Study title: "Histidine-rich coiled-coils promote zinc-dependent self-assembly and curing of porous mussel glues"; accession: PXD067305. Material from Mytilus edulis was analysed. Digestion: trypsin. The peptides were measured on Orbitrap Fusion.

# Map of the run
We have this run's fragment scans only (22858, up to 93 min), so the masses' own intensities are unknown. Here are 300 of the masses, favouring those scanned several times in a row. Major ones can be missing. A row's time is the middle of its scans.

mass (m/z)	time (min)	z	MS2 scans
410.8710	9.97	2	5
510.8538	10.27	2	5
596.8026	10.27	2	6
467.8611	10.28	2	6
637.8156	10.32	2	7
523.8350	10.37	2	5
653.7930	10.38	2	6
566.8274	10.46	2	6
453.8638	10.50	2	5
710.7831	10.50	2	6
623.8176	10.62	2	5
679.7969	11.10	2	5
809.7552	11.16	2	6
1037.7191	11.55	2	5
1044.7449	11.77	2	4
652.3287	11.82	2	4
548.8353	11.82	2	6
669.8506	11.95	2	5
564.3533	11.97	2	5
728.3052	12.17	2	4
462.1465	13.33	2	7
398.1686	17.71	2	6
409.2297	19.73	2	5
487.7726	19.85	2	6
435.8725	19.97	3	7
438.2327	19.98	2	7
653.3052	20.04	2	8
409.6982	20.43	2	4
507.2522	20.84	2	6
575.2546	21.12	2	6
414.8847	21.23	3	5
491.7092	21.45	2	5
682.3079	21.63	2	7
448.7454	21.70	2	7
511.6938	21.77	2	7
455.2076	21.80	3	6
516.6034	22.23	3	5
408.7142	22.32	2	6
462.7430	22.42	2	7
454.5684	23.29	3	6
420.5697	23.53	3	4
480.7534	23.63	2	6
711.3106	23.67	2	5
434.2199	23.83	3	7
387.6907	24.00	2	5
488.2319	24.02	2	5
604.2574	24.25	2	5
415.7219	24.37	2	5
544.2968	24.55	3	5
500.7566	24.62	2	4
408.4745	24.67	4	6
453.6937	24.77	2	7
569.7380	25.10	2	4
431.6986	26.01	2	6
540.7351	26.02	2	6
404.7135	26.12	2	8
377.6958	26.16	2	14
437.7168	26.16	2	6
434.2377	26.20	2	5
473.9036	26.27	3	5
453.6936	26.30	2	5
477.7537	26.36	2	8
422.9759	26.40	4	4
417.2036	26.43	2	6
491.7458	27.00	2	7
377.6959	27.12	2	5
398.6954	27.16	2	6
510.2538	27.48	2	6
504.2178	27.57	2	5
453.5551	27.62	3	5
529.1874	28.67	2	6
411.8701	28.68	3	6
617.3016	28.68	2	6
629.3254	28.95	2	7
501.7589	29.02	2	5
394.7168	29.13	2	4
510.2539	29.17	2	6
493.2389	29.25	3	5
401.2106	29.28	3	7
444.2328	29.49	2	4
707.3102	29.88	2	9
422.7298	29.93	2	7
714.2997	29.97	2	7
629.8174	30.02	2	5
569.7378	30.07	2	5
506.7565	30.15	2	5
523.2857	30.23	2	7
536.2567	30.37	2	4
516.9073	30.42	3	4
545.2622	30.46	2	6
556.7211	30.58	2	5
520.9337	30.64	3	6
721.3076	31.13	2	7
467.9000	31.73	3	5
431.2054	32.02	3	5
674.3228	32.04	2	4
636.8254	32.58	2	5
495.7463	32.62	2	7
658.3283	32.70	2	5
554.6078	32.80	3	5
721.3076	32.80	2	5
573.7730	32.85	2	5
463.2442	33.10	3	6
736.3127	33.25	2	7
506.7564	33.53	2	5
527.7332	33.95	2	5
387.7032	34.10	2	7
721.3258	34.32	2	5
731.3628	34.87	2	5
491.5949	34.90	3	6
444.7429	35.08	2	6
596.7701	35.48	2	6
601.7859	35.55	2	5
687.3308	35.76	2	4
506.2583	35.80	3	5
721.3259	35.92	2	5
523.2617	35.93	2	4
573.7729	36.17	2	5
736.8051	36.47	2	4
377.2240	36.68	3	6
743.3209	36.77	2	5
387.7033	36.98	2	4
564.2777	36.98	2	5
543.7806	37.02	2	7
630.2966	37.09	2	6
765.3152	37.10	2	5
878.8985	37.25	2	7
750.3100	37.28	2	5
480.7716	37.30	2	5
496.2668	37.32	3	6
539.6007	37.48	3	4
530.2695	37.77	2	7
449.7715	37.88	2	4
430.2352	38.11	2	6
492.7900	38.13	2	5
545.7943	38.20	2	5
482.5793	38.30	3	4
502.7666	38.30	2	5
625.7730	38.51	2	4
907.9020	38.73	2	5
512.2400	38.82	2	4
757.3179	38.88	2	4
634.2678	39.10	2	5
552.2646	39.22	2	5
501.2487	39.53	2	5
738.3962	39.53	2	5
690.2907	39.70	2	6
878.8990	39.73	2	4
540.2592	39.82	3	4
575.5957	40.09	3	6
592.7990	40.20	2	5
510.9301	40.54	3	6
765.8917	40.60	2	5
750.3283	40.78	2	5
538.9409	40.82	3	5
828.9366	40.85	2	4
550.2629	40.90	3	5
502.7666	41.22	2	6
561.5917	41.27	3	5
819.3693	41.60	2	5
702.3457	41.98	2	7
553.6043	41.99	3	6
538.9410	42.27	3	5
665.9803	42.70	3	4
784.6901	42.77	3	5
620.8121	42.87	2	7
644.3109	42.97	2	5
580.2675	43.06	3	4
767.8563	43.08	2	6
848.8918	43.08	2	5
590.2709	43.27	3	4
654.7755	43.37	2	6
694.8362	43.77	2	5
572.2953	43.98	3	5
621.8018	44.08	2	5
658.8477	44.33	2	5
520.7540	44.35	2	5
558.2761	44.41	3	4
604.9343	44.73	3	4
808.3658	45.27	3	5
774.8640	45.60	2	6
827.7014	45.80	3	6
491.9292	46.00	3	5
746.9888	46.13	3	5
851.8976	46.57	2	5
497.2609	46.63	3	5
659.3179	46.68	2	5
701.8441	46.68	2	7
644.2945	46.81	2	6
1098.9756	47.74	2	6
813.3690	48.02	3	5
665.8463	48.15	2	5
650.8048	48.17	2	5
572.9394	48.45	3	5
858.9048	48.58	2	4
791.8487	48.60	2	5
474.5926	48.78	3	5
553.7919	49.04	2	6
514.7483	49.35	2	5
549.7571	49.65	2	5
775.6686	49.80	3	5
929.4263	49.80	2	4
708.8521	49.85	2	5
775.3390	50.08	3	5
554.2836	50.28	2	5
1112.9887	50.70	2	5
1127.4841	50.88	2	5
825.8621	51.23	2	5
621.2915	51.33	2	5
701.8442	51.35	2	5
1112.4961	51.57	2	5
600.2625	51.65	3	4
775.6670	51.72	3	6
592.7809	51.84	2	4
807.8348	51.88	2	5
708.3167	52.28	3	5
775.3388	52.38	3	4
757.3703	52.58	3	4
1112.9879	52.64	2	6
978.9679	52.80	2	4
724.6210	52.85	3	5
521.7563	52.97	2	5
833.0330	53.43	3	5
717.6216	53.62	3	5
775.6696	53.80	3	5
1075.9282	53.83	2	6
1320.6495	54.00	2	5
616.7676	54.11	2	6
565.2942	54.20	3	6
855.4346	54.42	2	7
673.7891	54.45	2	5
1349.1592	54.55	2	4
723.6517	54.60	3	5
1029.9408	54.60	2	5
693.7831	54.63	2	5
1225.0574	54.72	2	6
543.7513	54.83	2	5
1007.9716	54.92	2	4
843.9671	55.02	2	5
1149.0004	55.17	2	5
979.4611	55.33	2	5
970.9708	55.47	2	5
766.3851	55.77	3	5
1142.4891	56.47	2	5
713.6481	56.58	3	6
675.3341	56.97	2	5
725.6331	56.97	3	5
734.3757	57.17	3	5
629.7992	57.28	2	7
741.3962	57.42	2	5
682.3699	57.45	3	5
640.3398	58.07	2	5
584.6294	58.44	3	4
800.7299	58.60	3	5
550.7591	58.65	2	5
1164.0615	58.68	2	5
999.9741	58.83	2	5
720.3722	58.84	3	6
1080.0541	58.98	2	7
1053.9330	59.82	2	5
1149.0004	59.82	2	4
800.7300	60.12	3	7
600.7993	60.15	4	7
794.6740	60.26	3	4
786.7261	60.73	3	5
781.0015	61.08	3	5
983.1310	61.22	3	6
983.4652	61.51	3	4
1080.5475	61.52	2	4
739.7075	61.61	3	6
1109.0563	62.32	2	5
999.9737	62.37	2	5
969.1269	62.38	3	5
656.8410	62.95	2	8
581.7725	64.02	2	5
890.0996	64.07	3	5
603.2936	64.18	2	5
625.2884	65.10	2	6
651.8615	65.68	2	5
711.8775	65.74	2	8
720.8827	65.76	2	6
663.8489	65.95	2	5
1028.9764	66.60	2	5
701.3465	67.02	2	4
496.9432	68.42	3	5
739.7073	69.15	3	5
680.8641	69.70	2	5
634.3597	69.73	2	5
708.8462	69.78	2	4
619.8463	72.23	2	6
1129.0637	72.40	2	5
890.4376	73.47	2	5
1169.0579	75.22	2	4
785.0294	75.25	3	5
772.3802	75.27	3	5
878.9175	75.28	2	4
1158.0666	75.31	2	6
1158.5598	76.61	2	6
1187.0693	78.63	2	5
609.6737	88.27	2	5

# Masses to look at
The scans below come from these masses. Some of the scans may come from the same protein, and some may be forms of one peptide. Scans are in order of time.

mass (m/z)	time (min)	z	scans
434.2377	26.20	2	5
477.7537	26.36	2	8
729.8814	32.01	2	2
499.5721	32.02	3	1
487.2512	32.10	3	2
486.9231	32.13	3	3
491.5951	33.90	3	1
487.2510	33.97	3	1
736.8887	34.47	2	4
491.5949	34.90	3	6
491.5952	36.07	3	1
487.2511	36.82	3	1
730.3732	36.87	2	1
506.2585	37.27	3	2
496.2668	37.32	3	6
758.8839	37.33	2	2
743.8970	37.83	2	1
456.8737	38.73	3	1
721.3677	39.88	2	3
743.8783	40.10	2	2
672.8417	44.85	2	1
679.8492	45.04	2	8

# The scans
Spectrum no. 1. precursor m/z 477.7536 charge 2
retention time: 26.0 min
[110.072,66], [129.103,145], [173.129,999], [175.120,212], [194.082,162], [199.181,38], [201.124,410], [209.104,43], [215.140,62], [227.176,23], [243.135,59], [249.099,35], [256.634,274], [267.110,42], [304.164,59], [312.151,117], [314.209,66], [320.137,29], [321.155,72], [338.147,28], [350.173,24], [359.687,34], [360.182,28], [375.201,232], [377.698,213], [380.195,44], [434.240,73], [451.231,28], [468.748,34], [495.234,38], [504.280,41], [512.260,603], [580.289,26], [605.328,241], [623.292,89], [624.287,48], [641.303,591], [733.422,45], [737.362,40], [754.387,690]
Possible identities:
1) SLLEHAER, secure, 99%
Protein: Paramyosin (MEDL_24660, A0A8S3RM96)
Marked peaks:
ion	m/z
y1	175.120
y2	304.164
y3	375.201
y4	512.260
y4(2+)	256.634
y5	641.303
y5(2+)	321.155
y6	754.387
y6(2+)	377.698
y7(2+)	434.240
b2	201.124
b3	314.209
y4-NH3	495.234
y5-H2O	623.292
y5-H2O(2+)	312.151
y6-NH3	737.362
a2	173.129
precursor-H2O(2+)	468.748
internal LL-CO	199.181
internal HA	209.104
internal LE-CO	215.140
internal LL	227.176
internal LE	243.135
internal EH-H2O	249.099
internal EH	267.110
internal EHA-H2O	320.137
internal EHA	338.147
internal LEH	380.195
internal LEHA	451.231
immonium H	110.072

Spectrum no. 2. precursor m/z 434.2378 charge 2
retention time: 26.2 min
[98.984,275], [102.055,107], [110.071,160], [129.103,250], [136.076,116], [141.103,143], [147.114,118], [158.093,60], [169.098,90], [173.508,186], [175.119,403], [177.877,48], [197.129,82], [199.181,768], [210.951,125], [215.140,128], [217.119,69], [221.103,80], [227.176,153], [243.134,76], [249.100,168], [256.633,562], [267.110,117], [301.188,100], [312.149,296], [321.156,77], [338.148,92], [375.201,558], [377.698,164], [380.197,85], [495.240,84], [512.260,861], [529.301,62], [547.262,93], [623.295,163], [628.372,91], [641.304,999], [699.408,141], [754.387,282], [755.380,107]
Against scan 1, this peptide measures about 87.03 Da lighter. The peaks in common include that scan's y1, y3, y4, y4(2+), y5, y5(2+), y6 and y6(2+). Moved by the same mass: scan 1's b3 to 227.176 (b2 here).
Possible identities:
1) LLEHAER, secure, 98%
Protein: Paramyosin (MEDL_24660, A0A8S3RM96)
Marked peaks:
ion	m/z
y1	175.119
y3	375.201
y4	512.260
y4(2+)	256.633
y5	641.304
y5(2+)	321.156
y6	754.387
y6(2+)	377.698
b2	227.176
y1-NH3	158.093
y5-H2O	623.295
y5-H2O(2+)	312.149
a2	199.181
internal LE-CO	215.140
internal LE	243.134
internal EH-H2O	249.100
internal EH	267.110
internal EHA	338.148
internal LEH	380.197
immonium E	102.055
immonium H	110.071

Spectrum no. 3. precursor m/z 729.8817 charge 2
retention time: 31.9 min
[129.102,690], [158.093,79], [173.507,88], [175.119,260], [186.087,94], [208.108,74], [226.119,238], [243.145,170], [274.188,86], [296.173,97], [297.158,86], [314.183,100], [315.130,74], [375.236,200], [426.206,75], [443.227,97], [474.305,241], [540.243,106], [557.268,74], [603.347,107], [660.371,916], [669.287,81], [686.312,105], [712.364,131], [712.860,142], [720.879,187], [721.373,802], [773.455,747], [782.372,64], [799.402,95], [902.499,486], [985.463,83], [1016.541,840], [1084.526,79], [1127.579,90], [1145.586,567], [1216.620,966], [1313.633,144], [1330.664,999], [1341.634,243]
Possible identities:
1) KNAENELGEVTVR, secure, 99%
Protein: Paramyosin (MEDL_24660, A0A8S3RM96)
Marked peaks:
ion	m/z
y1	175.119
y2	274.188
y3	375.236
y4	474.305
y5	603.347
y6	660.371
y7	773.455
y8	902.499
y9	1016.541
y10	1145.586
y11	1216.620
y12	1330.664
b2	243.145
b3	314.183
b4	443.227
b5	557.268
b6	686.312
b7	799.402
b9	985.463
b10	1084.526
y1-NH3	158.093
y10-H2O	1127.579
y12-NH3	1313.633
b2-NH3	226.119
b3-H2O	296.173
b3-NH3	297.158
b5-NH3	540.243
b6-NH3	669.287
b7-NH3	782.372
precursor-H2O(2+)	720.879
precursor-NH3(2+)	721.373
internal NA	186.087
internal NAE	315.130

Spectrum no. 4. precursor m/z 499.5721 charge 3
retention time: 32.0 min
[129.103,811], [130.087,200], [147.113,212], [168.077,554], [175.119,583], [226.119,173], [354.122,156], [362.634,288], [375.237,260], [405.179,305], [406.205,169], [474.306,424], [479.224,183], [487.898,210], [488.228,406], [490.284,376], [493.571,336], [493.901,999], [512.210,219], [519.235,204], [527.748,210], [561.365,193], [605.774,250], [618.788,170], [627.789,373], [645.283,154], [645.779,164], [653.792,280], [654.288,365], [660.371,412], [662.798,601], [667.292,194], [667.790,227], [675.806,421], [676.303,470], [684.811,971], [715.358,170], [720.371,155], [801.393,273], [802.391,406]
Compared with scan 3, this peptide measures about 37.95 Da heavier. Recurring here: scan 3's y1, y3, y4 and y6.
Possible identities:
1) KNAENELGEVTVR with a calcium ion in place of two protons (+37.947 Da) (unlocalised), probable, 90%
Protein: Paramyosin (MEDL_24660, A0A8S3RM96)
Marked peaks:
ion	m/z
y1	175.119
y3	375.237
y4	474.306
y6	660.371
y11(2+)	627.789
y12(2+)	684.811
b6(2+)	362.634
b9(2+)	512.210
y11-H2O(2+)	618.788
y12-H2O(2+)	675.806
y12-NH3(2+)	676.303
b2-NH3	226.119
b6-NH3(2+)	354.122
precursor-H2O(3+)	493.571
precursor-NH3(3+)	493.901

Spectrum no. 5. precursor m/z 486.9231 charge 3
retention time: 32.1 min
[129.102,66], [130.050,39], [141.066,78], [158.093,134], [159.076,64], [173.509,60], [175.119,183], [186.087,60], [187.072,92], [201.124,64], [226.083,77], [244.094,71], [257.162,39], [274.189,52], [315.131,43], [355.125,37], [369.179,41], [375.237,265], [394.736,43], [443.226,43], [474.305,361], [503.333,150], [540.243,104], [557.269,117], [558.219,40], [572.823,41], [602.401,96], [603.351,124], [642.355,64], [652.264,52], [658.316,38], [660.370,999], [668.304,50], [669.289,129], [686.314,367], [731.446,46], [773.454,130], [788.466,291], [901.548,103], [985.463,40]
The same neutral mass as scan 3, at another charge and at about the same time. Shared peaks include scan 3's b9, y1, y2, y3, y4, y5, y6 and y7.
Possible identities:
1) KNAENELGEVTVR, secure, 99%
Protein: Paramyosin (MEDL_24660, A0A8S3RM96)
Marked peaks:
ion	m/z
y1	175.119
y2	274.189
y3	375.237
y4	474.305
y5	603.351
y6	660.370
y7	773.454
b4	443.226
b5	557.269
b6	686.314
b9	985.463
y1-NH3	158.093
y2-NH3	257.162
y6-H2O	642.355
b5-NH3	540.243
b6-H2O	668.304
b6-NH3	669.289
a6	658.316
internal GE-CO	159.076
internal NA	186.087
internal GE	187.072
internal VT	201.124
internal EN-H2O	226.083
internal EN	244.094
internal NAE	315.131

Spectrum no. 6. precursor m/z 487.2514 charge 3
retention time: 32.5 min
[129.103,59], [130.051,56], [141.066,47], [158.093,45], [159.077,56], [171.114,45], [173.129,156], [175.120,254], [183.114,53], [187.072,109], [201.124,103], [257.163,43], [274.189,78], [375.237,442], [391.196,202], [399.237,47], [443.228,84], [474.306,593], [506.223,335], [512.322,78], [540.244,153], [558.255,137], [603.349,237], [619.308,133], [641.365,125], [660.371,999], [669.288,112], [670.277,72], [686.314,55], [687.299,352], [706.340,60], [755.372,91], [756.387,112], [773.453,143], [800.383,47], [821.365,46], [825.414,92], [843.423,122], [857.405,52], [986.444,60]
Relative to scan 3, the neutral mass is about 0.98 Da heavier. Shared peaks include scan 3's b4, y1, y2, y3, y4, y5, y6 and y7. Moved by the same mass: scan 3's b5 to 558.255, b6 to 687.299, b7 to 800.383, b9 to 986.444.
Possible identities:
1) KNAEN[Deamidated]ELGEVTVR, probable, 90%
2) KN[Deamidated]AENELGEVTVR, outside chance, 10%
Protein: Paramyosin (MEDL_24660, A0A8S3RM96)
Marked peaks under the best match:
ion	m/z
y1	175.120
y2	274.189
y3	375.237
y4	474.306
y5	603.349
y6	660.371
y7	773.453
b4	443.228
b5	558.255
b6	687.299
b7	800.383
b8	857.405
b9	986.444
y1-NH3	158.093
y2-NH3	257.163
b5-H2O	540.244
b6-H2O	669.288
b6-NH3	670.277
internal GE-CO	159.077
internal LG	171.114
internal VT-CO	173.129
internal VT-H2O	183.114
internal GE	187.072
internal VT	201.124

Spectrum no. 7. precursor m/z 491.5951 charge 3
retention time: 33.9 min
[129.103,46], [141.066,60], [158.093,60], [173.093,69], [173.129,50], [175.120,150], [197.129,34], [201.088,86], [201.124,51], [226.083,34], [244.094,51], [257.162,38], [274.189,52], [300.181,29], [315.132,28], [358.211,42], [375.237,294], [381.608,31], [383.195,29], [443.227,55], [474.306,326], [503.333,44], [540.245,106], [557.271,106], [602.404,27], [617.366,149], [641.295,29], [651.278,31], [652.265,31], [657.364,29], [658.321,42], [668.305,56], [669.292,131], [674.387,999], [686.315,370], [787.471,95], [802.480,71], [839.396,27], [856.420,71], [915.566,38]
Relative to scan 3, this peptide measures about 14.01 Da heavier. Shared peaks include that scan's b4, b5, b6, y1, y2, y3 and y4. Moved by the same mass: scan 3's y5 to 617.366, y6 to 674.387, y7 to 787.471.
Possible identities:
1) KNAENELGE[Methyl]VTVR, probable, 90%
Protein: Paramyosin (MEDL_24660, A0A8S3RM96)
Marked peaks:
ion	m/z
y1	175.120
y2	274.189
y3	375.237
y4	474.306
y5	617.366
y6	674.387
y7	787.471
b4	443.227
b5	557.271
b6	686.315
b8	856.420
y1-NH3	158.093
y2-NH3	257.162
y3-NH3	358.211
y5-H2O(2+)	300.181
y6-NH3	657.364
b5-NH3	540.245
b6-H2O	668.305
b6-NH3	669.292
b8-NH3	839.396
a6	658.321
internal AE-CO	173.093
internal VT-CO	173.129
internal AE	201.088
internal VT	201.124
internal EN-H2O	226.083
internal EN	244.094
internal NAE	315.132

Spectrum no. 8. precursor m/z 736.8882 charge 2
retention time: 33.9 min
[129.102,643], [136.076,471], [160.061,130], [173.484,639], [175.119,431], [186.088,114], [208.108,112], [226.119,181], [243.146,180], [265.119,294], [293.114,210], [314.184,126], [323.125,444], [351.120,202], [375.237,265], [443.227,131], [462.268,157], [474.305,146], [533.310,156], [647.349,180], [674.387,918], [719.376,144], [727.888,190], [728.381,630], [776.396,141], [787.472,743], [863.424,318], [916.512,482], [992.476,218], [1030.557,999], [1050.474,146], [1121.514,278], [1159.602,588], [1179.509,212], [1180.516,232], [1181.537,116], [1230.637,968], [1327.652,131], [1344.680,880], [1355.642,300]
The same neutral mass as scan 7, at another charge and at about the same time. Recurring here: that scan's b4, y1, y3, y4, y6 and y7.
Possible identities:
1) KNAENELGE[Methyl]VTVR, probable, 90%
Protein: Paramyosin (MEDL_24660, A0A8S3RM96)
Marked peaks:
ion	m/z
y1	175.119
y3	375.237
y4	474.305
y6	674.387
y7	787.472
y8	916.512
y9	1030.557
y10	1159.602
y11	1230.637
y12	1344.680
b2	243.146
b3	314.184
b4	443.227
y12-NH3	1327.652
b2-NH3	226.119
precursor-H2O(2+)	727.888
precursor-NH3(2+)	728.381
internal NA	186.088

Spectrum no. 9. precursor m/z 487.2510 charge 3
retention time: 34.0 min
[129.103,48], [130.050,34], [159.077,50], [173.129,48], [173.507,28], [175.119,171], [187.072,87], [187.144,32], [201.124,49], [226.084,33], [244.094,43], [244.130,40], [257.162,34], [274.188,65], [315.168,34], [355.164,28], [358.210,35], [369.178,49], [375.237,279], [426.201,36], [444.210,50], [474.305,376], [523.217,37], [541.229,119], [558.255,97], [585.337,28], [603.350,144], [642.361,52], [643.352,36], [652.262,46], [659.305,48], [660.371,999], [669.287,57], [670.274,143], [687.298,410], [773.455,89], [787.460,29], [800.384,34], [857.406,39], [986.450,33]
Same precursor as scan 6. A modification may sit on another residue here, which would move the fragments between the two sites. Shared peaks include scan 6's b9, y1, y2, y3, y4, y5, y6 and y7.
Possible identities:
1) KN[Deamidated]AENELGEVTVR, secure, 99%
Protein: Paramyosin (MEDL_24660, A0A8S3RM96)
Marked peaks:
ion	m/z
y1	175.119
y2	274.188
y3	375.237
y4	474.305
y5	603.350
y6	660.371
y7	773.455
b2	244.130
b3	315.168
b4	444.210
b5	558.255
b6	687.298
b7	800.384
b8	857.406
b9	986.450
y2-NH3	257.162
y3-NH3	358.210
y5-H2O	585.337
y6-H2O	642.361
b4-H2O	426.201
b5-NH3	541.229
b6-H2O	669.287
b6-NH3	670.274
a6	659.305
internal N[Deamidated]A-CO	159.077
internal VT-CO	173.129
internal N[Deamidated]A	187.072
internal VT	201.124
internal EN-H2O	226.084
internal EN	244.094

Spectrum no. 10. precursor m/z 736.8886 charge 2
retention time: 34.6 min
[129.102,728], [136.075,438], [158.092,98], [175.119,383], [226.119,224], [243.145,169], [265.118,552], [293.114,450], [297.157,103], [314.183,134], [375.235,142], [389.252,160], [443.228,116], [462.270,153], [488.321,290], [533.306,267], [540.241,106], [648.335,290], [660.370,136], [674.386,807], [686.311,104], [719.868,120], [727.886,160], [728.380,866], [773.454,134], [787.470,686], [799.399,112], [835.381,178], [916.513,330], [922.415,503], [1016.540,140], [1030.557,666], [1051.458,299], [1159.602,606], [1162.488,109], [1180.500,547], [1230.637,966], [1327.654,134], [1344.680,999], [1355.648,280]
Same precursor as scan 8. The peaks in common include that scan's y3, y6, y7, y8, y9, y10, y11 and y12.
Possible identities:
1) KNAENELGE[Methyl]VTVR, probable, 85%
Protein: Paramyosin (MEDL_24660, A0A8S3RM96)
Marked peaks:
ion	m/z
y1	175.119
y3	375.235
y6	674.386
y7	787.470
y8	916.513
y9	1030.557
y10	1159.602
y11	1230.637
y12	1344.680
b2	243.145
b3	314.183
b4	443.228
b6	686.311
b7	799.399
y1-NH3	158.092
y12-NH3	1327.654
b2-NH3	226.119
b3-NH3	297.157
b5-NH3	540.241
precursor-H2O(2+)	727.886
precursor-NH3(2+)	728.380

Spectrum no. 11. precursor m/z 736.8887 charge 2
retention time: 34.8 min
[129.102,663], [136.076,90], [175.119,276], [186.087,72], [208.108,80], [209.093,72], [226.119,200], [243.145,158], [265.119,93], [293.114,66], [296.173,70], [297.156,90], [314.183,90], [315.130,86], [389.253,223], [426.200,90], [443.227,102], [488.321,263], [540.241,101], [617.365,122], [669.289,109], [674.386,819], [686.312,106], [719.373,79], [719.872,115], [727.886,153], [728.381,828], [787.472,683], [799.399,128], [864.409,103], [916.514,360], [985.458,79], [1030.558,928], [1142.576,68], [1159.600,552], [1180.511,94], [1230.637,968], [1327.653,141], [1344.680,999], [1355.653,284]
Possible identities:
1) KNAENELGEVTVR[Methyl], outside chance, 20%
2) KNAENELGE[Methyl]VTVR, outside chance, 20%
Protein: Paramyosin (MEDL_24660, A0A8S3RM96), if the peptide is right
Marked peaks under the best match:
ion	m/z
y3	389.253
y4	488.321
y5	617.365
y6	674.386
y7	787.472
y8	916.514
y9	1030.558
y10	1159.600
y11	1230.637
y12	1344.680
b2	243.145
b3	314.183
b4	443.227
b6	686.312
b7	799.399
b9	985.458
y10-NH3	1142.576
y12-NH3	1327.653
b2-NH3	226.119
b3-H2O	296.173
b3-NH3	297.156
b4-NH3	426.200
b5-NH3	540.241
b6-NH3	669.289
precursor-H2O(2+)	727.886
precursor-NH3(2+)	728.381
internal NA	186.087
internal NAE	315.130

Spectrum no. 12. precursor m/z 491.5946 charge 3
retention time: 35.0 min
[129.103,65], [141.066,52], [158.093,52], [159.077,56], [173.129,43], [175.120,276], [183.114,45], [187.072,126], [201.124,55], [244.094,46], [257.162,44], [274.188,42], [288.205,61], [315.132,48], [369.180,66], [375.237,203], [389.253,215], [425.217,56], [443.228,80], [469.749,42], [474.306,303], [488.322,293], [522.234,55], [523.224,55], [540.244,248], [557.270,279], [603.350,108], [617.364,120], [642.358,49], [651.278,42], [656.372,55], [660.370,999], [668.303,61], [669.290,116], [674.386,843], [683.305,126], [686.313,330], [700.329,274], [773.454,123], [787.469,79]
Same neutral mass as scan 8, at another charge. The peaks in common include that scan's b4, y1, y3, y4, y6 and y7.
Possible identities:
1) KNAENELGE[Methyl]VTVR, uncertain, 60%
2) KNAENE[Methyl]LGEVTVR, outside chance, 20%
Protein: Paramyosin (MEDL_24660, A0A8S3RM96)
Marked peaks under the best match:
ion	m/z
y1	175.120
y2	274.188
y3	375.237
y4	474.306
y5	617.364
y6	674.386
y7	787.469
b4	443.228
b5	557.270
b6	686.313
y1-NH3	158.093
y2-NH3	257.162
y6-H2O	656.372
b4-H2O	425.217
b5-NH3	540.244
b6-H2O	668.303
b6-NH3	669.290
internal VT-CO	173.129
internal VT-H2O	183.114
internal VT	201.124
internal EN	244.094
internal NAE	315.132

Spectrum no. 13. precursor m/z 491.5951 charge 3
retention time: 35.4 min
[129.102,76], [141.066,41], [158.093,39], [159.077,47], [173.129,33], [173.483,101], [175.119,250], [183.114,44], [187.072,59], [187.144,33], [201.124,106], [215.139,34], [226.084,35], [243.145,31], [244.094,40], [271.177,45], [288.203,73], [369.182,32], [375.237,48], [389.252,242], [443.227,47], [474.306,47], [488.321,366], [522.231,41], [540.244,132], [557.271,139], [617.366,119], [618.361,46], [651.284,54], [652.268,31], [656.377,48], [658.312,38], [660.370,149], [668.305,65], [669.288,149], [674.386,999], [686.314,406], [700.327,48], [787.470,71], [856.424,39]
The same precursor as scan 7, but 2 min later. The peaks in common include that scan's b6, b8, y1, y3, y4, y5, y6 and y7.
Possible identities:
1) KNAENELGE[Methyl]VTVR, probable, 85%
Protein: Paramyosin (MEDL_24660, A0A8S3RM96)
Marked peaks:
ion	m/z
y1	175.119
y3	375.237
y4	474.306
y5	617.366
y6	674.386
y7	787.470
b2	243.145
b4	443.227
b5	557.271
b6	686.314
b8	856.424
y1-NH3	158.093
y6-H2O	656.377
b5-NH3	540.244
b6-H2O	668.305
b6-NH3	669.288
internal VT-CO	173.129
internal VT-H2O	183.114
internal VT	201.124
internal EN-H2O	226.084
internal EN	244.094

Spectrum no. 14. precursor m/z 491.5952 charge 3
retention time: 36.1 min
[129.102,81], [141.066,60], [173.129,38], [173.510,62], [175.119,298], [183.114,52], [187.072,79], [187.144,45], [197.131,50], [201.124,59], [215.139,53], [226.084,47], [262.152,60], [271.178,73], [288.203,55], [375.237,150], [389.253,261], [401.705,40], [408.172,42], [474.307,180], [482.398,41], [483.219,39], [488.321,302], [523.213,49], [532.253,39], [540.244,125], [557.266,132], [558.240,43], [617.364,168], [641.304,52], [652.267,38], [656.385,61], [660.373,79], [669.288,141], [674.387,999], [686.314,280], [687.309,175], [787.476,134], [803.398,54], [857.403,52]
Possible identities:
1) KNAENELGE[Methyl]VTVR, uncertain, 45%
Protein: Paramyosin (MEDL_24660, A0A8S3RM96), if the peptide is right
Marked peaks:
ion	m/z
y1	175.119
y3	375.237
y4	474.307
y5	617.364
y6	674.387
y7	787.476
b5	557.266
b6	686.314
y6-H2O	656.385
b5-NH3	540.244
b6-NH3	669.288
internal VT-CO	173.129
internal VT-H2O	183.114
internal VT	201.124

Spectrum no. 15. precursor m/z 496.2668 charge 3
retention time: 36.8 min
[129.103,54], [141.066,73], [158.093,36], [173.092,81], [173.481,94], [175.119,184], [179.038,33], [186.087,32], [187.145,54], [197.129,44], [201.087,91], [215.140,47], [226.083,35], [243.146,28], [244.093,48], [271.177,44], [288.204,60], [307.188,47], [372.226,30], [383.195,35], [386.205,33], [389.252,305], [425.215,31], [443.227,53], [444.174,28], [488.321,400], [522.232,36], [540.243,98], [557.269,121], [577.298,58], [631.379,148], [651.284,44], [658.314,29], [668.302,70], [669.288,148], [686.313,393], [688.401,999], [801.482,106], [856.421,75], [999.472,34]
Against scan 7, the neutral mass is about 14.02 Da heavier. The peaks in common include that scan's b4, b5, b6 and b8. Moved by the same mass: scan 7's y2 to 288.204, y3 to 389.252, y4 to 488.321, y5 to 631.379, y6 to 688.401.
Possible identities:
1) KNAENELGE[Methyl]VTVR[Methyl], probable, 90%
Protein: Paramyosin (MEDL_24660, A0A8S3RM96)
Marked peaks:
ion	m/z
y2	288.204
y3	389.252
y4	488.321
y5	631.379
y6	688.401
y7	801.482
b2	243.146
b4	443.227
b5	557.269
b6	686.313
b8	856.421
b9	999.472
y2-NH3	271.177
y3-NH3	372.226
y5-H2O(2+)	307.188
b4-H2O	425.215
b5-NH3	540.243
b6-H2O	668.302
b6-NH3	669.288
a6	658.314
internal NA-CO	158.093
internal AE-CO	173.092
internal NA	186.087
internal AE	201.087
internal EN-H2O	226.083
internal EN	244.093
internal AENE	444.174

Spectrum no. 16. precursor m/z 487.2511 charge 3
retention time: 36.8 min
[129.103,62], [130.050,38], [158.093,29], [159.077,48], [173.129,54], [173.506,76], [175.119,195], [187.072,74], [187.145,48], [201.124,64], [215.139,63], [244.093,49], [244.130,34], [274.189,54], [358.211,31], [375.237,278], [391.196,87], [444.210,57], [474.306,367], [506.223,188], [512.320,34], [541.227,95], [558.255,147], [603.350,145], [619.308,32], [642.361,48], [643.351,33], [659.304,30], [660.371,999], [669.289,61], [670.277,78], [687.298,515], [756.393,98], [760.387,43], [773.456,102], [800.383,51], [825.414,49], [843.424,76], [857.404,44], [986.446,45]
The same precursor as scan 9, but 3 min later. Recurring here: that scan's b9, y1, y2, y3, y4, y5, y6 and y7.
Possible identities:
1) KN[Deamidated]AENELGEVTVR, secure, 98%
Protein: Paramyosin (MEDL_24660, A0A8S3RM96)
Marked peaks:
ion	m/z
y1	175.119
y2	274.189
y3	375.237
y4	474.306
y5	603.350
y6	660.371
y7	773.456
b2	244.130
b4	444.210
b5	558.255
b6	687.298
b7	800.383
b8	857.404
b9	986.446
y1-NH3	158.093
y3-NH3	358.211
y6-H2O	642.361
b5-NH3	541.227
b6-H2O	669.289
b6-NH3	670.277
a6	659.304
internal N[Deamidated]A-CO	159.077
internal VT-CO	173.129
internal N[Deamidated]A	187.072
internal VT	201.124
internal EN	244.093

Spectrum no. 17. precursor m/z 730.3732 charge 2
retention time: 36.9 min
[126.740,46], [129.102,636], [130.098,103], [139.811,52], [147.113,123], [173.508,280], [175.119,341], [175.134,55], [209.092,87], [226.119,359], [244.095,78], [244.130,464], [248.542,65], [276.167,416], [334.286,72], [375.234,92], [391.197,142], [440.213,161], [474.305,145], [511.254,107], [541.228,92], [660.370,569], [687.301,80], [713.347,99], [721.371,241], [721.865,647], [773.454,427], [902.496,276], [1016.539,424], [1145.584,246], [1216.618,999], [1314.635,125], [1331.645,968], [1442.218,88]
The same neutral mass as scan 16, at another charge and at about the same time. Recurring here: that scan's b2, b6, y1, y3, y4, y6 and y7.
Possible identities:
1) KN[Deamidated]AENELGEVTVR, secure, 99%
Protein: Paramyosin (MEDL_24660, A0A8S3RM96)
Marked peaks:
ion	m/z
y1	175.119
y3	375.234
y4	474.305
y6	660.370
y7	773.454
y8	902.496
y9	1016.539
y10	1145.584
y11	1216.618
y12	1331.645
b2	244.130
b6	687.301
b2-H2O	226.119
b5-NH3	541.228
precursor-H2O(2+)	721.371
precursor-NH3(2+)	721.865
internal EN	244.095

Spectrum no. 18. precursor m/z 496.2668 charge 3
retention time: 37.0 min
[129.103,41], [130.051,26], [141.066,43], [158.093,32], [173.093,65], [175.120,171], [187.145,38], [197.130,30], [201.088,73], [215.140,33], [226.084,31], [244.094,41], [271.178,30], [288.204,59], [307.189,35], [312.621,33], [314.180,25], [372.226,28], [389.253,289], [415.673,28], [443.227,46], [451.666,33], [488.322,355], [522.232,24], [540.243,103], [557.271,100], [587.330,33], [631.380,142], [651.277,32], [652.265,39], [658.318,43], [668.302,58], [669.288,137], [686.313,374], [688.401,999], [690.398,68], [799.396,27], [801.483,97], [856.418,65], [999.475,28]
Same precursor as scan 15 and at about the same time. Recurring here: scan 15's b8, b9, y2, y3, y4, y5, y6 and y7.
Possible identities:
1) KNAENELGE[Methyl]VTVR[Methyl], probable, 90%
Protein: Paramyosin (MEDL_24660, A0A8S3RM96)
Marked peaks:
ion	m/z
y2	288.204
y3	389.253
y4	488.322
y5	631.380
y6	688.401
y7	801.483
b3	314.180
b4	443.227
b5	557.271
b6	686.313
b7	799.396
b8	856.418
b9	999.475
y2-NH3	271.178
y3-NH3	372.226
y5-H2O(2+)	307.189
b5-NH3	540.243
b6-H2O	668.302
b6-NH3	669.288
a6	658.318
internal AE-CO	173.093
internal AE	201.088
internal EN-H2O	226.084
internal EN	244.094

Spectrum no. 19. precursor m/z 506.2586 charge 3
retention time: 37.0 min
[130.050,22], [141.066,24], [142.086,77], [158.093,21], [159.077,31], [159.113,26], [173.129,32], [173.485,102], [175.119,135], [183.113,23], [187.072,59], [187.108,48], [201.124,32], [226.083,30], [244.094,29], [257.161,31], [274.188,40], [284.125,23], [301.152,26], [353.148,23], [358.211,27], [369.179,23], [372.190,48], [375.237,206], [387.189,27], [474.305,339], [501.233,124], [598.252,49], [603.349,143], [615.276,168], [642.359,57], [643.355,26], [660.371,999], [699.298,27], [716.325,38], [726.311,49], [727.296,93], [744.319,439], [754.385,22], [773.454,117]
Against scan 3, the neutral mass is about 58.01 Da heavier. Shared peaks include that scan's y1, y2, y3, y4, y5, y6 and y7. Shifted by that mass: scan 3's b2 to 301.152, b3 to 372.190, b4 to 501.233, b5 to 615.276, b6 to 744.319.
Possible identities:
1) K[Carboxymethyl]NAENELGEVTVR, favoured, 75%
Protein: Paramyosin (MEDL_24660, A0A8S3RM96), if the peptide is right
Marked peaks:
ion	m/z
y1	175.119
y2	274.188
y3	375.237
y4	474.305
y5	603.349
y6	660.371
y7	773.454
b2	301.152
b3	372.190
b4	501.233
b5	615.276
b6	744.319
y1-NH3	158.093
y2-NH3	257.161
y3-NH3	358.211
y6-H2O	642.359
b2-NH3	284.125
b5-NH3	598.252
b6-H2O	726.311
b6-NH3	727.296
a1	159.113
a6	716.325
internal GE-CO	159.077
internal VT-CO	173.129
internal VT-H2O	183.113
internal GE	187.072
internal VT	201.124
internal EN-H2O	226.083
internal EN	244.094
internal GEVT	387.189

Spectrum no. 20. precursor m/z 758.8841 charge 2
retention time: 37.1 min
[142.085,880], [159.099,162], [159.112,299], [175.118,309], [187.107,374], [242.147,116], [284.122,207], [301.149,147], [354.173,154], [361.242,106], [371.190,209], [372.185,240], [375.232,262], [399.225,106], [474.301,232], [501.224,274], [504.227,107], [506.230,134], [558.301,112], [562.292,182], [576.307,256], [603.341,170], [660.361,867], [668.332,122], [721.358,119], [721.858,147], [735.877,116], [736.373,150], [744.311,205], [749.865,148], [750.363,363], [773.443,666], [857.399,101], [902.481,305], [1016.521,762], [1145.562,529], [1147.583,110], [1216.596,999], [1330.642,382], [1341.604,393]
Relative to scan 3, the neutral mass is about 58.00 Da heavier. Shared peaks include scan 3's y5, y6, y7, y8, y9, y10, y11 and y12. Moved by the same mass: scan 3's b2 to 301.149, b3 to 372.185, b4 to 501.224, b6 to 744.311, b7 to 857.399.
Possible identities:
1) K[Carboxymethyl]NAENELGEVTVR, favoured, 75%
Protein: Paramyosin (MEDL_24660, A0A8S3RM96), if the peptide is right
Marked peaks:
ion	m/z
y1	175.118
y3	375.232
y4	474.301
y5	603.341
y6	660.361
y7	773.443
y8	902.481
y9	1016.521
y10	1145.562
y11	1216.596
y12	1330.642
b2	301.149
b3	372.185
b4	501.224
b6	744.311
b7	857.399
b2-NH3	284.122
b3-H2O	354.173
a1	159.112
precursor-H2O(2+)	749.865
precursor-NH3(2+)	750.363

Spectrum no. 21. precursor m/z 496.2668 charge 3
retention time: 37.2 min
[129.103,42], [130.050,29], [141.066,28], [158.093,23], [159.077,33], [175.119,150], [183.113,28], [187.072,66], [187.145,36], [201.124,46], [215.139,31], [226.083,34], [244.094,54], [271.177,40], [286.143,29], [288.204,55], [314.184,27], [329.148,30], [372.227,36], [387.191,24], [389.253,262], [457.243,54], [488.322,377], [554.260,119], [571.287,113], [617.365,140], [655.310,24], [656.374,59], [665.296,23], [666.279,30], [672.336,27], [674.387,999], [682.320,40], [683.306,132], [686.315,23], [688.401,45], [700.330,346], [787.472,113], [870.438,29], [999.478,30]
The same precursor as scan 15 and at about the same time. A modification may sit on another residue here, which would move the fragments between the two sites. Shared peaks include scan 15's b9, y2, y3 and y4.
Possible identities:
1) KNAE[Methyl]NELGEVTVR[Methyl], probable, 90%
Protein: Paramyosin (MEDL_24660, A0A8S3RM96)
Marked peaks:
ion	m/z
y2	288.204
y3	389.253
y4	488.322
y5	617.365
y6	674.387
y7	787.472
b3	314.184
b4	457.243
b5	571.287
b6	700.330
b8	870.438
b9	999.478
y2-NH3	271.177
y3-NH3	372.227
y6-H2O	656.374
b5-NH3	554.260
b6-H2O	682.320
b6-NH3	683.306
a6	672.336
internal GE-CO	159.077
internal VT-H2O	183.113
internal GE	187.072
internal VT	201.124
internal NE-H2O	226.083
internal NE	244.094
internal GEV	286.143
internal NAE[Methyl]	329.148
internal GEVT	387.191

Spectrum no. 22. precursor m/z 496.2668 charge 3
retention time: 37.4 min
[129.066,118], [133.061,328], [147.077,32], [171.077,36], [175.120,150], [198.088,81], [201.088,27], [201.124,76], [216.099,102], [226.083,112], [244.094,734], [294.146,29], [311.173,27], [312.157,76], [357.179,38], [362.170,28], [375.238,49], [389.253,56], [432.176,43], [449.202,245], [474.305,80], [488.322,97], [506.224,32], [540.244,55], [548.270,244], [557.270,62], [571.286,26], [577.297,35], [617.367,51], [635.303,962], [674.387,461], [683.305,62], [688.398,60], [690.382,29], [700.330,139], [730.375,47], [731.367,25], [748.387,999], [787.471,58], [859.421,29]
The same precursor as scan 21 and at about the same time. A modification may sit on another residue here, which would move the fragments between the two sites. Shared peaks include scan 21's b6, y5, y6 and y7.
Possible identities:
1) KNAENE[Methyl]LGE[Methyl]VTVR, favoured, 80%
Protein: Paramyosin (MEDL_24660, A0A8S3RM96), if the peptide is right
Marked peaks:
ion	m/z
y1	175.120
y3	375.238
y4	474.305
y5	617.367
y6	674.387
y7	787.471
b5	557.270
b6	700.330
b5-NH3	540.244
b6-NH3	683.305
b10-NH3(2+)	548.270

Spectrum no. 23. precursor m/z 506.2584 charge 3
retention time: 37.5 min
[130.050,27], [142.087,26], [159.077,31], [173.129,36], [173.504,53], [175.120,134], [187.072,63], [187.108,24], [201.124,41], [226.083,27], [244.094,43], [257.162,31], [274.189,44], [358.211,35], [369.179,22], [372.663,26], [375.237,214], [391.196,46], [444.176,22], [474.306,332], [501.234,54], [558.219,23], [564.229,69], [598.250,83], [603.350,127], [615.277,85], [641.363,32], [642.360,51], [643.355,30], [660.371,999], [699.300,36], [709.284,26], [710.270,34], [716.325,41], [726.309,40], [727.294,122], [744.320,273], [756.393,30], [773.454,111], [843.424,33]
Against scan 3, this peptide measures about 58.00 Da heavier. Shared peaks include that scan's y1, y2, y3, y4, y5, y6 and y7. Shifted by that mass: scan 3's b4 to 501.234, b5 to 615.277, b6 to 744.320.
Possible identities:
1) K[Carboxymethyl]NAENELGEVTVR, favoured, 75%
Protein: Paramyosin (MEDL_24660, A0A8S3RM96), if the peptide is right
Marked peaks:
ion	m/z
y1	175.120
y2	274.189
y3	375.237
y4	474.306
y5	603.350
y6	660.371
y7	773.454
b4	501.234
b5	615.277
b6	744.320
b6(2+)	372.663
y2-NH3	257.162
y3-NH3	358.211
y6-H2O	642.360
b5-NH3	598.250
b6-H2O	726.309
b6-NH3	727.294
a6	716.325
internal GE-CO	159.077
internal VT-CO	173.129
internal GE	187.072
internal VT	201.124
internal EN-H2O	226.083
internal EN	244.094
internal AENE	444.176

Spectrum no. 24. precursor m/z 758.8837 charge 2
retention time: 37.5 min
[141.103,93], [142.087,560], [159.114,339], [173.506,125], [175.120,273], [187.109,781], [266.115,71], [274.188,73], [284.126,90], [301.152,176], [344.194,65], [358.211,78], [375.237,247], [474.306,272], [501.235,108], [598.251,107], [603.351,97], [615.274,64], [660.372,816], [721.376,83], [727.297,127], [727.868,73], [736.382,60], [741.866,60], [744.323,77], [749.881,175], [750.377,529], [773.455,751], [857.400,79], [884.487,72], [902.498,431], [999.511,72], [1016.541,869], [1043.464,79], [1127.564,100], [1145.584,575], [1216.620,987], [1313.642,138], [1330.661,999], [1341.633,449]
Compared with scan 3, the neutral mass is about 58.00 Da heavier. Recurring here: that scan's y5, y6, y7, y8, y9, y10, y11 and y12. Moved by the same mass: that scan's b2 to 301.152, b4 to 501.235, b5 to 615.274, b6 to 744.323, b7 to 857.400.
Possible identities:
1) K[Carboxymethyl]NAENELGEVTVR, favoured, 70%
2) [Carboxymethyl]-KNAENELGEVTVR, outside chance, 5%
Protein: Paramyosin (MEDL_24660, A0A8S3RM96), if the peptide is right
Marked peaks under the best match:
ion	m/z
y1	175.120
y2	274.188
y3	375.237
y4	474.306
y5	603.351
y6	660.372
y7	773.455
y8	902.498
y9	1016.541
y10	1145.584
y11	1216.620
y12	1330.661
b2	301.152
b4	501.235
b5	615.274
b6	744.323
b7	857.400
b9	1043.464
y3-NH3	358.211
y8-H2O	884.487
y9-NH3	999.511
y10-H2O	1127.564
y12-NH3	1313.642
b2-NH3	284.126
b5-NH3	598.251
b6-NH3	727.297
a1	159.114
a3	344.194
precursor-H2O(2+)	749.881
precursor-NH3(2+)	750.377

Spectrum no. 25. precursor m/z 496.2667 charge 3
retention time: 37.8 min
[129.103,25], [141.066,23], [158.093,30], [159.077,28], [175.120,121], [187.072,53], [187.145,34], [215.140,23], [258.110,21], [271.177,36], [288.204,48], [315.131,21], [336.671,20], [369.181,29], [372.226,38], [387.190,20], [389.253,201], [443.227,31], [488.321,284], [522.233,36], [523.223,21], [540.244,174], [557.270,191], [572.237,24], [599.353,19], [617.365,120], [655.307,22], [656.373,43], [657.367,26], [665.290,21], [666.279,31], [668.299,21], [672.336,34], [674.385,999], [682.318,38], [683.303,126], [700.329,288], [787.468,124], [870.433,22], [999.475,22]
Same precursor as scan 15. A modification may sit on another residue here, which would move the fragments between the two sites. Shared peaks include that scan's b4, b5, b9, y2, y3 and y4.
Possible identities:
1) KNAENE[Methyl]LGEVTVR[Methyl], probable, 90%
Protein: Paramyosin (MEDL_24660, A0A8S3RM96)
Marked peaks:
ion	m/z
y2	288.204
y3	389.253
y4	488.321
y5	617.365
y6	674.385
y7	787.468
b4	443.227
b5	557.270
b6	700.329
b8	870.433
b9	999.475
y2-NH3	271.177
y3-NH3	372.226
y5-H2O	599.353
y6-H2O	656.373
b5-NH3	540.244
b6-H2O	682.318
b6-NH3	683.303
a6	672.336
internal GE-CO	159.077
internal GE	187.072
internal NE[Methyl]	258.110
internal NAE	315.131
internal GEVT	387.190

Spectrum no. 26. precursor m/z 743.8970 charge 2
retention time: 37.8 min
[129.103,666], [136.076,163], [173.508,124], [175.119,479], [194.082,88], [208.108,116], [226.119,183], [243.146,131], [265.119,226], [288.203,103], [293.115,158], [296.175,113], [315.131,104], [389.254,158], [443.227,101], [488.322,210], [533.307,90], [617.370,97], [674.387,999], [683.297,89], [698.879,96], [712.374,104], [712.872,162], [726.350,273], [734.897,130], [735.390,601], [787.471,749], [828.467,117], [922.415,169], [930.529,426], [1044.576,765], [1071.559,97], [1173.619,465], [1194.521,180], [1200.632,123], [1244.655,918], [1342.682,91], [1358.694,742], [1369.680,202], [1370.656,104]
The same neutral mass as scan 21, in a different charge state. A modification may sit on another residue here, which would move the fragments between the two sites. Recurring here: that scan's y5, y6 and y7.
Possible identities:
1) KNAENE[Methyl]LGE[Methyl]VTVR, uncertain, 60%
2) KNAENE[Methyl]LGEVTVR[Methyl], outside chance, 30%
Protein: Paramyosin (MEDL_24660, A0A8S3RM96)
Marked peaks under the best match:
ion	m/z
y1	175.119
y5	617.370
y6	674.387
y7	787.471
y8	930.529
y9	1044.576
y10	1173.619
y11	1244.655
y12	1358.694
b2	243.146
b4	443.227
b2-NH3	226.119
b3-H2O	296.175
b6-NH3	683.297
precursor-H2O(2+)	734.897
precursor-NH3(2+)	735.390
internal NAE	315.131

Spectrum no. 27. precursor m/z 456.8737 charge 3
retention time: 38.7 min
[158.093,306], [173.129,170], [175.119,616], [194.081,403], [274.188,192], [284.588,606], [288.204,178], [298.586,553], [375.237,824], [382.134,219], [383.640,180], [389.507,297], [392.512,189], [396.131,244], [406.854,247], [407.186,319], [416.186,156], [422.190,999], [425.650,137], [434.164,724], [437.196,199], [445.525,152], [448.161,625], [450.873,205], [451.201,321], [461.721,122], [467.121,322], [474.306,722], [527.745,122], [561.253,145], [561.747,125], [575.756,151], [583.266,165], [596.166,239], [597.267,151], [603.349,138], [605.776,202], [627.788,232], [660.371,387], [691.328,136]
Compared with scan 4, this peptide measures about 128.10 Da lighter. Shared peaks include that scan's y1, y3, y4, y6 and y11(2+).
Possible identities:
1) NAENELGEVTVR + a calcium ion in place of two protons (+37.947 Da) (site open), probable, 90%
Protein: Paramyosin (MEDL_24660, A0A8S3RM96)
Marked peaks:
ion	m/z
y1	175.119
y2	274.188
y3	375.237
y4	474.306
y5	603.349
y6	660.371
y11(2+)	627.788
b4	467.121
b5	596.166
y10-H2O(2+)	583.266
a2	158.093
precursor-H2O(3+)	450.873
precursor-NH3(3+)	451.201

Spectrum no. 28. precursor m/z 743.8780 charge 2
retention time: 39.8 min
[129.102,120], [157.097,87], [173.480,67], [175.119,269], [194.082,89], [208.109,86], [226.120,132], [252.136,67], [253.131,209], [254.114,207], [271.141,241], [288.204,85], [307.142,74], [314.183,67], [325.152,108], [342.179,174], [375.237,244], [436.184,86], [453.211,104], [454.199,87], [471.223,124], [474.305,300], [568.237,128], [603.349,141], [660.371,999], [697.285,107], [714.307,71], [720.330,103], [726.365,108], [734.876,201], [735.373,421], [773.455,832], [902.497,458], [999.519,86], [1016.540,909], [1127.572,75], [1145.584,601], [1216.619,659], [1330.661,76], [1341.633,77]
Against scan 3, the neutral mass is about 27.99 Da heavier. The peaks in common include scan 3's y5, y6, y7, y8, y9, y10, y11 and y12. Moved by the same mass: that scan's b2 to 271.141, b3 to 342.179, b4 to 471.223, b6 to 714.307.
Possible identities:
1) [Formyl]-KNAENELGEVTVR, favoured, 70%
2) K[Formyl]NAENELGEVTVR, outside chance, 15%
Protein: Paramyosin (MEDL_24660, A0A8S3RM96)
Marked peaks under the best match:
ion	m/z
y1	175.119
y3	375.237
y4	474.305
y5	603.349
y6	660.371
y7	773.455
y8	902.497
y9	1016.540
y10	1145.584
y11	1216.619
y12	1330.661
b1	157.097
b2	271.141
b3	342.179
b4	471.223
b6	714.307
y9-NH3	999.519
y10-H2O	1127.572
b2-H2O	253.131
b2-NH3	254.114
b3-NH3	325.152
b4-H2O	453.211
b4-NH3	454.199
b5-NH3	568.237
b6-NH3	697.285
a1	129.102
a3	314.183
precursor-H2O(2+)	734.876
precursor-NH3(2+)	735.373

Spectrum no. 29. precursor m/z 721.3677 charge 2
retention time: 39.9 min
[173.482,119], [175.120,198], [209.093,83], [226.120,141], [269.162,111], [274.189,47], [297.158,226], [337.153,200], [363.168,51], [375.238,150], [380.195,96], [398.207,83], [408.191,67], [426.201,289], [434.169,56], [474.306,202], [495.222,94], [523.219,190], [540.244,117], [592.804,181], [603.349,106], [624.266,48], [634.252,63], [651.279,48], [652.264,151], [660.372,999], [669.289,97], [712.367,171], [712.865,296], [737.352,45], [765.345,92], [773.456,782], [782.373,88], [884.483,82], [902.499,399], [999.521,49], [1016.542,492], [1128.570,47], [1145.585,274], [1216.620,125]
Possible identities: no peptide assigned

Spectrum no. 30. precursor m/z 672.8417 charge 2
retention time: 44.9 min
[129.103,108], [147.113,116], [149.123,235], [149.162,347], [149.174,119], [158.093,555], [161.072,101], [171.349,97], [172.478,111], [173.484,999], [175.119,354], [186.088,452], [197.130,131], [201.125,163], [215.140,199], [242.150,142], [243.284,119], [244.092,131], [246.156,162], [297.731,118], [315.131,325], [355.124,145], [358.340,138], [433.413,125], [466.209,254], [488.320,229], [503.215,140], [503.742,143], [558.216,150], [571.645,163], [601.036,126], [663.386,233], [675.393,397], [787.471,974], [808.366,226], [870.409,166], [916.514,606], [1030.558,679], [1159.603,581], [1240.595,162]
Possible identities: unknown

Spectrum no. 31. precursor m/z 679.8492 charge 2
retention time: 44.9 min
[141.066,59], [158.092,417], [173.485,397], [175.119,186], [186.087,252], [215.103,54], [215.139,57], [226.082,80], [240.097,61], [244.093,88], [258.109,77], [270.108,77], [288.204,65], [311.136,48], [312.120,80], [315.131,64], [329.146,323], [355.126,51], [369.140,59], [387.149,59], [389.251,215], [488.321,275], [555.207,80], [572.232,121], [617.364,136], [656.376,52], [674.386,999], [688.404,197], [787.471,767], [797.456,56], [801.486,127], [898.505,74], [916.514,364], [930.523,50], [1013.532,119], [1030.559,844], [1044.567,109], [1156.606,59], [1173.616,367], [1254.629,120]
Against scan 8, this peptide measures about 114.08 Da lighter. The peaks in common include scan 8's y6, y7, y8 and y9. Moved by the same mass: that scan's b4 to 329.146 (b3 here).
Possible identities:
1) NAE[Methyl]NELGEVTVR[Methyl], favoured, 65%
2) NAE[Methyl]NELGE[Methyl]VTVR, outside chance, 25%
Protein: Paramyosin (MEDL_24660, A0A8S3RM96)
Marked peaks under the best match:
ion	m/z
y2	288.204
y3	389.251
y4	488.321
y5	617.364
y6	674.386
y7	787.471
y8	916.514
y9	1030.559
y10	1173.616
b2	186.087
b3	329.146
b5	572.232
y6-H2O	656.376
y8-H2O	898.505
y9-NH3	1013.532
b3-H2O	311.136
b3-NH3	312.120
b5-NH3	555.207
a2	158.092
internal AE[Methyl]	215.103
internal NE-H2O	226.082
internal E[Methyl]N-H2O	240.097
internal NE	244.093
internal E[Methyl]N	258.109
internal E[Methyl]NE-H2O	369.140
internal E[Methyl]NE	387.149

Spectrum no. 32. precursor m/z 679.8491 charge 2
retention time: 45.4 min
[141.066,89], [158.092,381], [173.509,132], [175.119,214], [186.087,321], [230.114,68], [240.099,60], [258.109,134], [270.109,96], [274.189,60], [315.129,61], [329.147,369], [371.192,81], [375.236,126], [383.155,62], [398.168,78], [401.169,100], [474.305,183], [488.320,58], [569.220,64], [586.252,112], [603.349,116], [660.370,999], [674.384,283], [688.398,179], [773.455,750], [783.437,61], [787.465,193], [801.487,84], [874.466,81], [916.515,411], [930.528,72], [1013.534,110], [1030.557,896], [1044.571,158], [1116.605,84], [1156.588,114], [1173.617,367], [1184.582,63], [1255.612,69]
Relative to scan 8, the neutral mass is about 114.08 Da lighter. Shared peaks include that scan's y1, y3, y4, y8 and y9. Shifted by that mass: that scan's b4 to 329.147 (b3 here).
Possible identities:
1) NAE[Methyl]NE[Methyl]LGEVTVR, probable, 90%
Protein: Paramyosin (MEDL_24660, A0A8S3RM96)
Marked peaks:
ion	m/z
y1	175.119
y2	274.189
y3	375.236
y4	474.305
y5	603.349
y6	660.370
y7	773.455
y8	916.515
y9	1030.557
y10	1173.617
b2	186.087
b3	329.147
b5	586.252
b11	1184.582
y9-NH3	1013.534
y10-NH3	1156.588
b5-NH3	569.220
a2	158.092
internal E[Methyl]N-CO	230.114
internal E[Methyl]N-H2O	240.099
internal E[Methyl]N	258.109
internal NE[Methyl]L	371.192
internal E[Methyl]NE[Methyl]-H2O	383.155
internal E[Methyl]NE[Methyl]	401.169

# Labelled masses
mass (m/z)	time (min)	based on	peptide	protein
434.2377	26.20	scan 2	LLEHAER	Paramyosin (A0A8S3RM96)
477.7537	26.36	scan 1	SLLEHAER	Paramyosin (A0A8S3RM96)
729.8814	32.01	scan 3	KNAENELGEVTVR	Paramyosin (A0A8S3RM96)
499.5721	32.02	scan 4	KNAENELGEVTVR with a calcium ion in place of two protons (+37.947 Da) (unlocalised)	Paramyosin (A0A8S3RM96)
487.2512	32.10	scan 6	KNAEN[Deamidated]ELGEVTVR (site uncertain)	Paramyosin (A0A8S3RM96)
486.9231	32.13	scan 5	KNAENELGEVTVR	Paramyosin (A0A8S3RM96)
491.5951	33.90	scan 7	KNAENELGE[Methyl]VTVR	Paramyosin (A0A8S3RM96)
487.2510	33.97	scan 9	KN[Deamidated]AENELGEVTVR	Paramyosin (A0A8S3RM96)
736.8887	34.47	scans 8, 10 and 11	KNAENELGE[Methyl]VTVR	Paramyosin (A0A8S3RM96)
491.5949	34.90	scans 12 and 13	KNAENELGE[Methyl]VTVR	Paramyosin (A0A8S3RM96)
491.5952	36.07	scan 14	KNAENELGE[Methyl]VTVR (only a guess)	Paramyosin (A0A8S3RM96), if the peptide is right
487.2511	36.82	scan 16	KN[Deamidated]AENELGEVTVR	Paramyosin (A0A8S3RM96)
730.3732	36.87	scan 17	KN[Deamidated]AENELGEVTVR	Paramyosin (A0A8S3RM96)
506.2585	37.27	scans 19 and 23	K[Carboxymethyl]NAENELGEVTVR (uncertain)	Paramyosin (A0A8S3RM96), if the peptide is right
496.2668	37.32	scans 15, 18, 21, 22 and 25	KNAENELGE[Methyl]VTVR[Methyl]	Paramyosin (A0A8S3RM96)
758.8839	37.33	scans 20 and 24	K[Carboxymethyl]NAENELGEVTVR (uncertain)	Paramyosin (A0A8S3RM96), if the peptide is right
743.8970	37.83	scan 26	KNAENE[Methyl]LGE[Methyl]VTVR (site uncertain)	Paramyosin (A0A8S3RM96)
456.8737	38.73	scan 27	NAENELGEVTVR with a calcium ion in place of two protons (+37.947 Da); the site is not settled	Paramyosin (A0A8S3RM96)
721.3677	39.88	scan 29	unknown	-
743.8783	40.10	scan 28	[Formyl]-KNAENELGEVTVR (site uncertain)	Paramyosin (A0A8S3RM96)
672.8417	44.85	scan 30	unknown	-
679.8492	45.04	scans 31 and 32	NAE[Methyl]NE[Methyl]LGEVTVR	Paramyosin (A0A8S3RM96)

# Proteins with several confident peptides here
- Scans 1, 2, 3, 4, 5, 6, 7, 8, 9, 10, 12, 13, 15, 16, 17, 18, 21, 25, 26, 27, 28, 31 and 32: 4 peptides of Paramyosin (MEDL_24660, A0A8S3RM96). These scans cover residues 617-624 and 627-639 of its 869 residues. Scans 11, 14, 19, 20, 22, 23 and 24 may belong here too.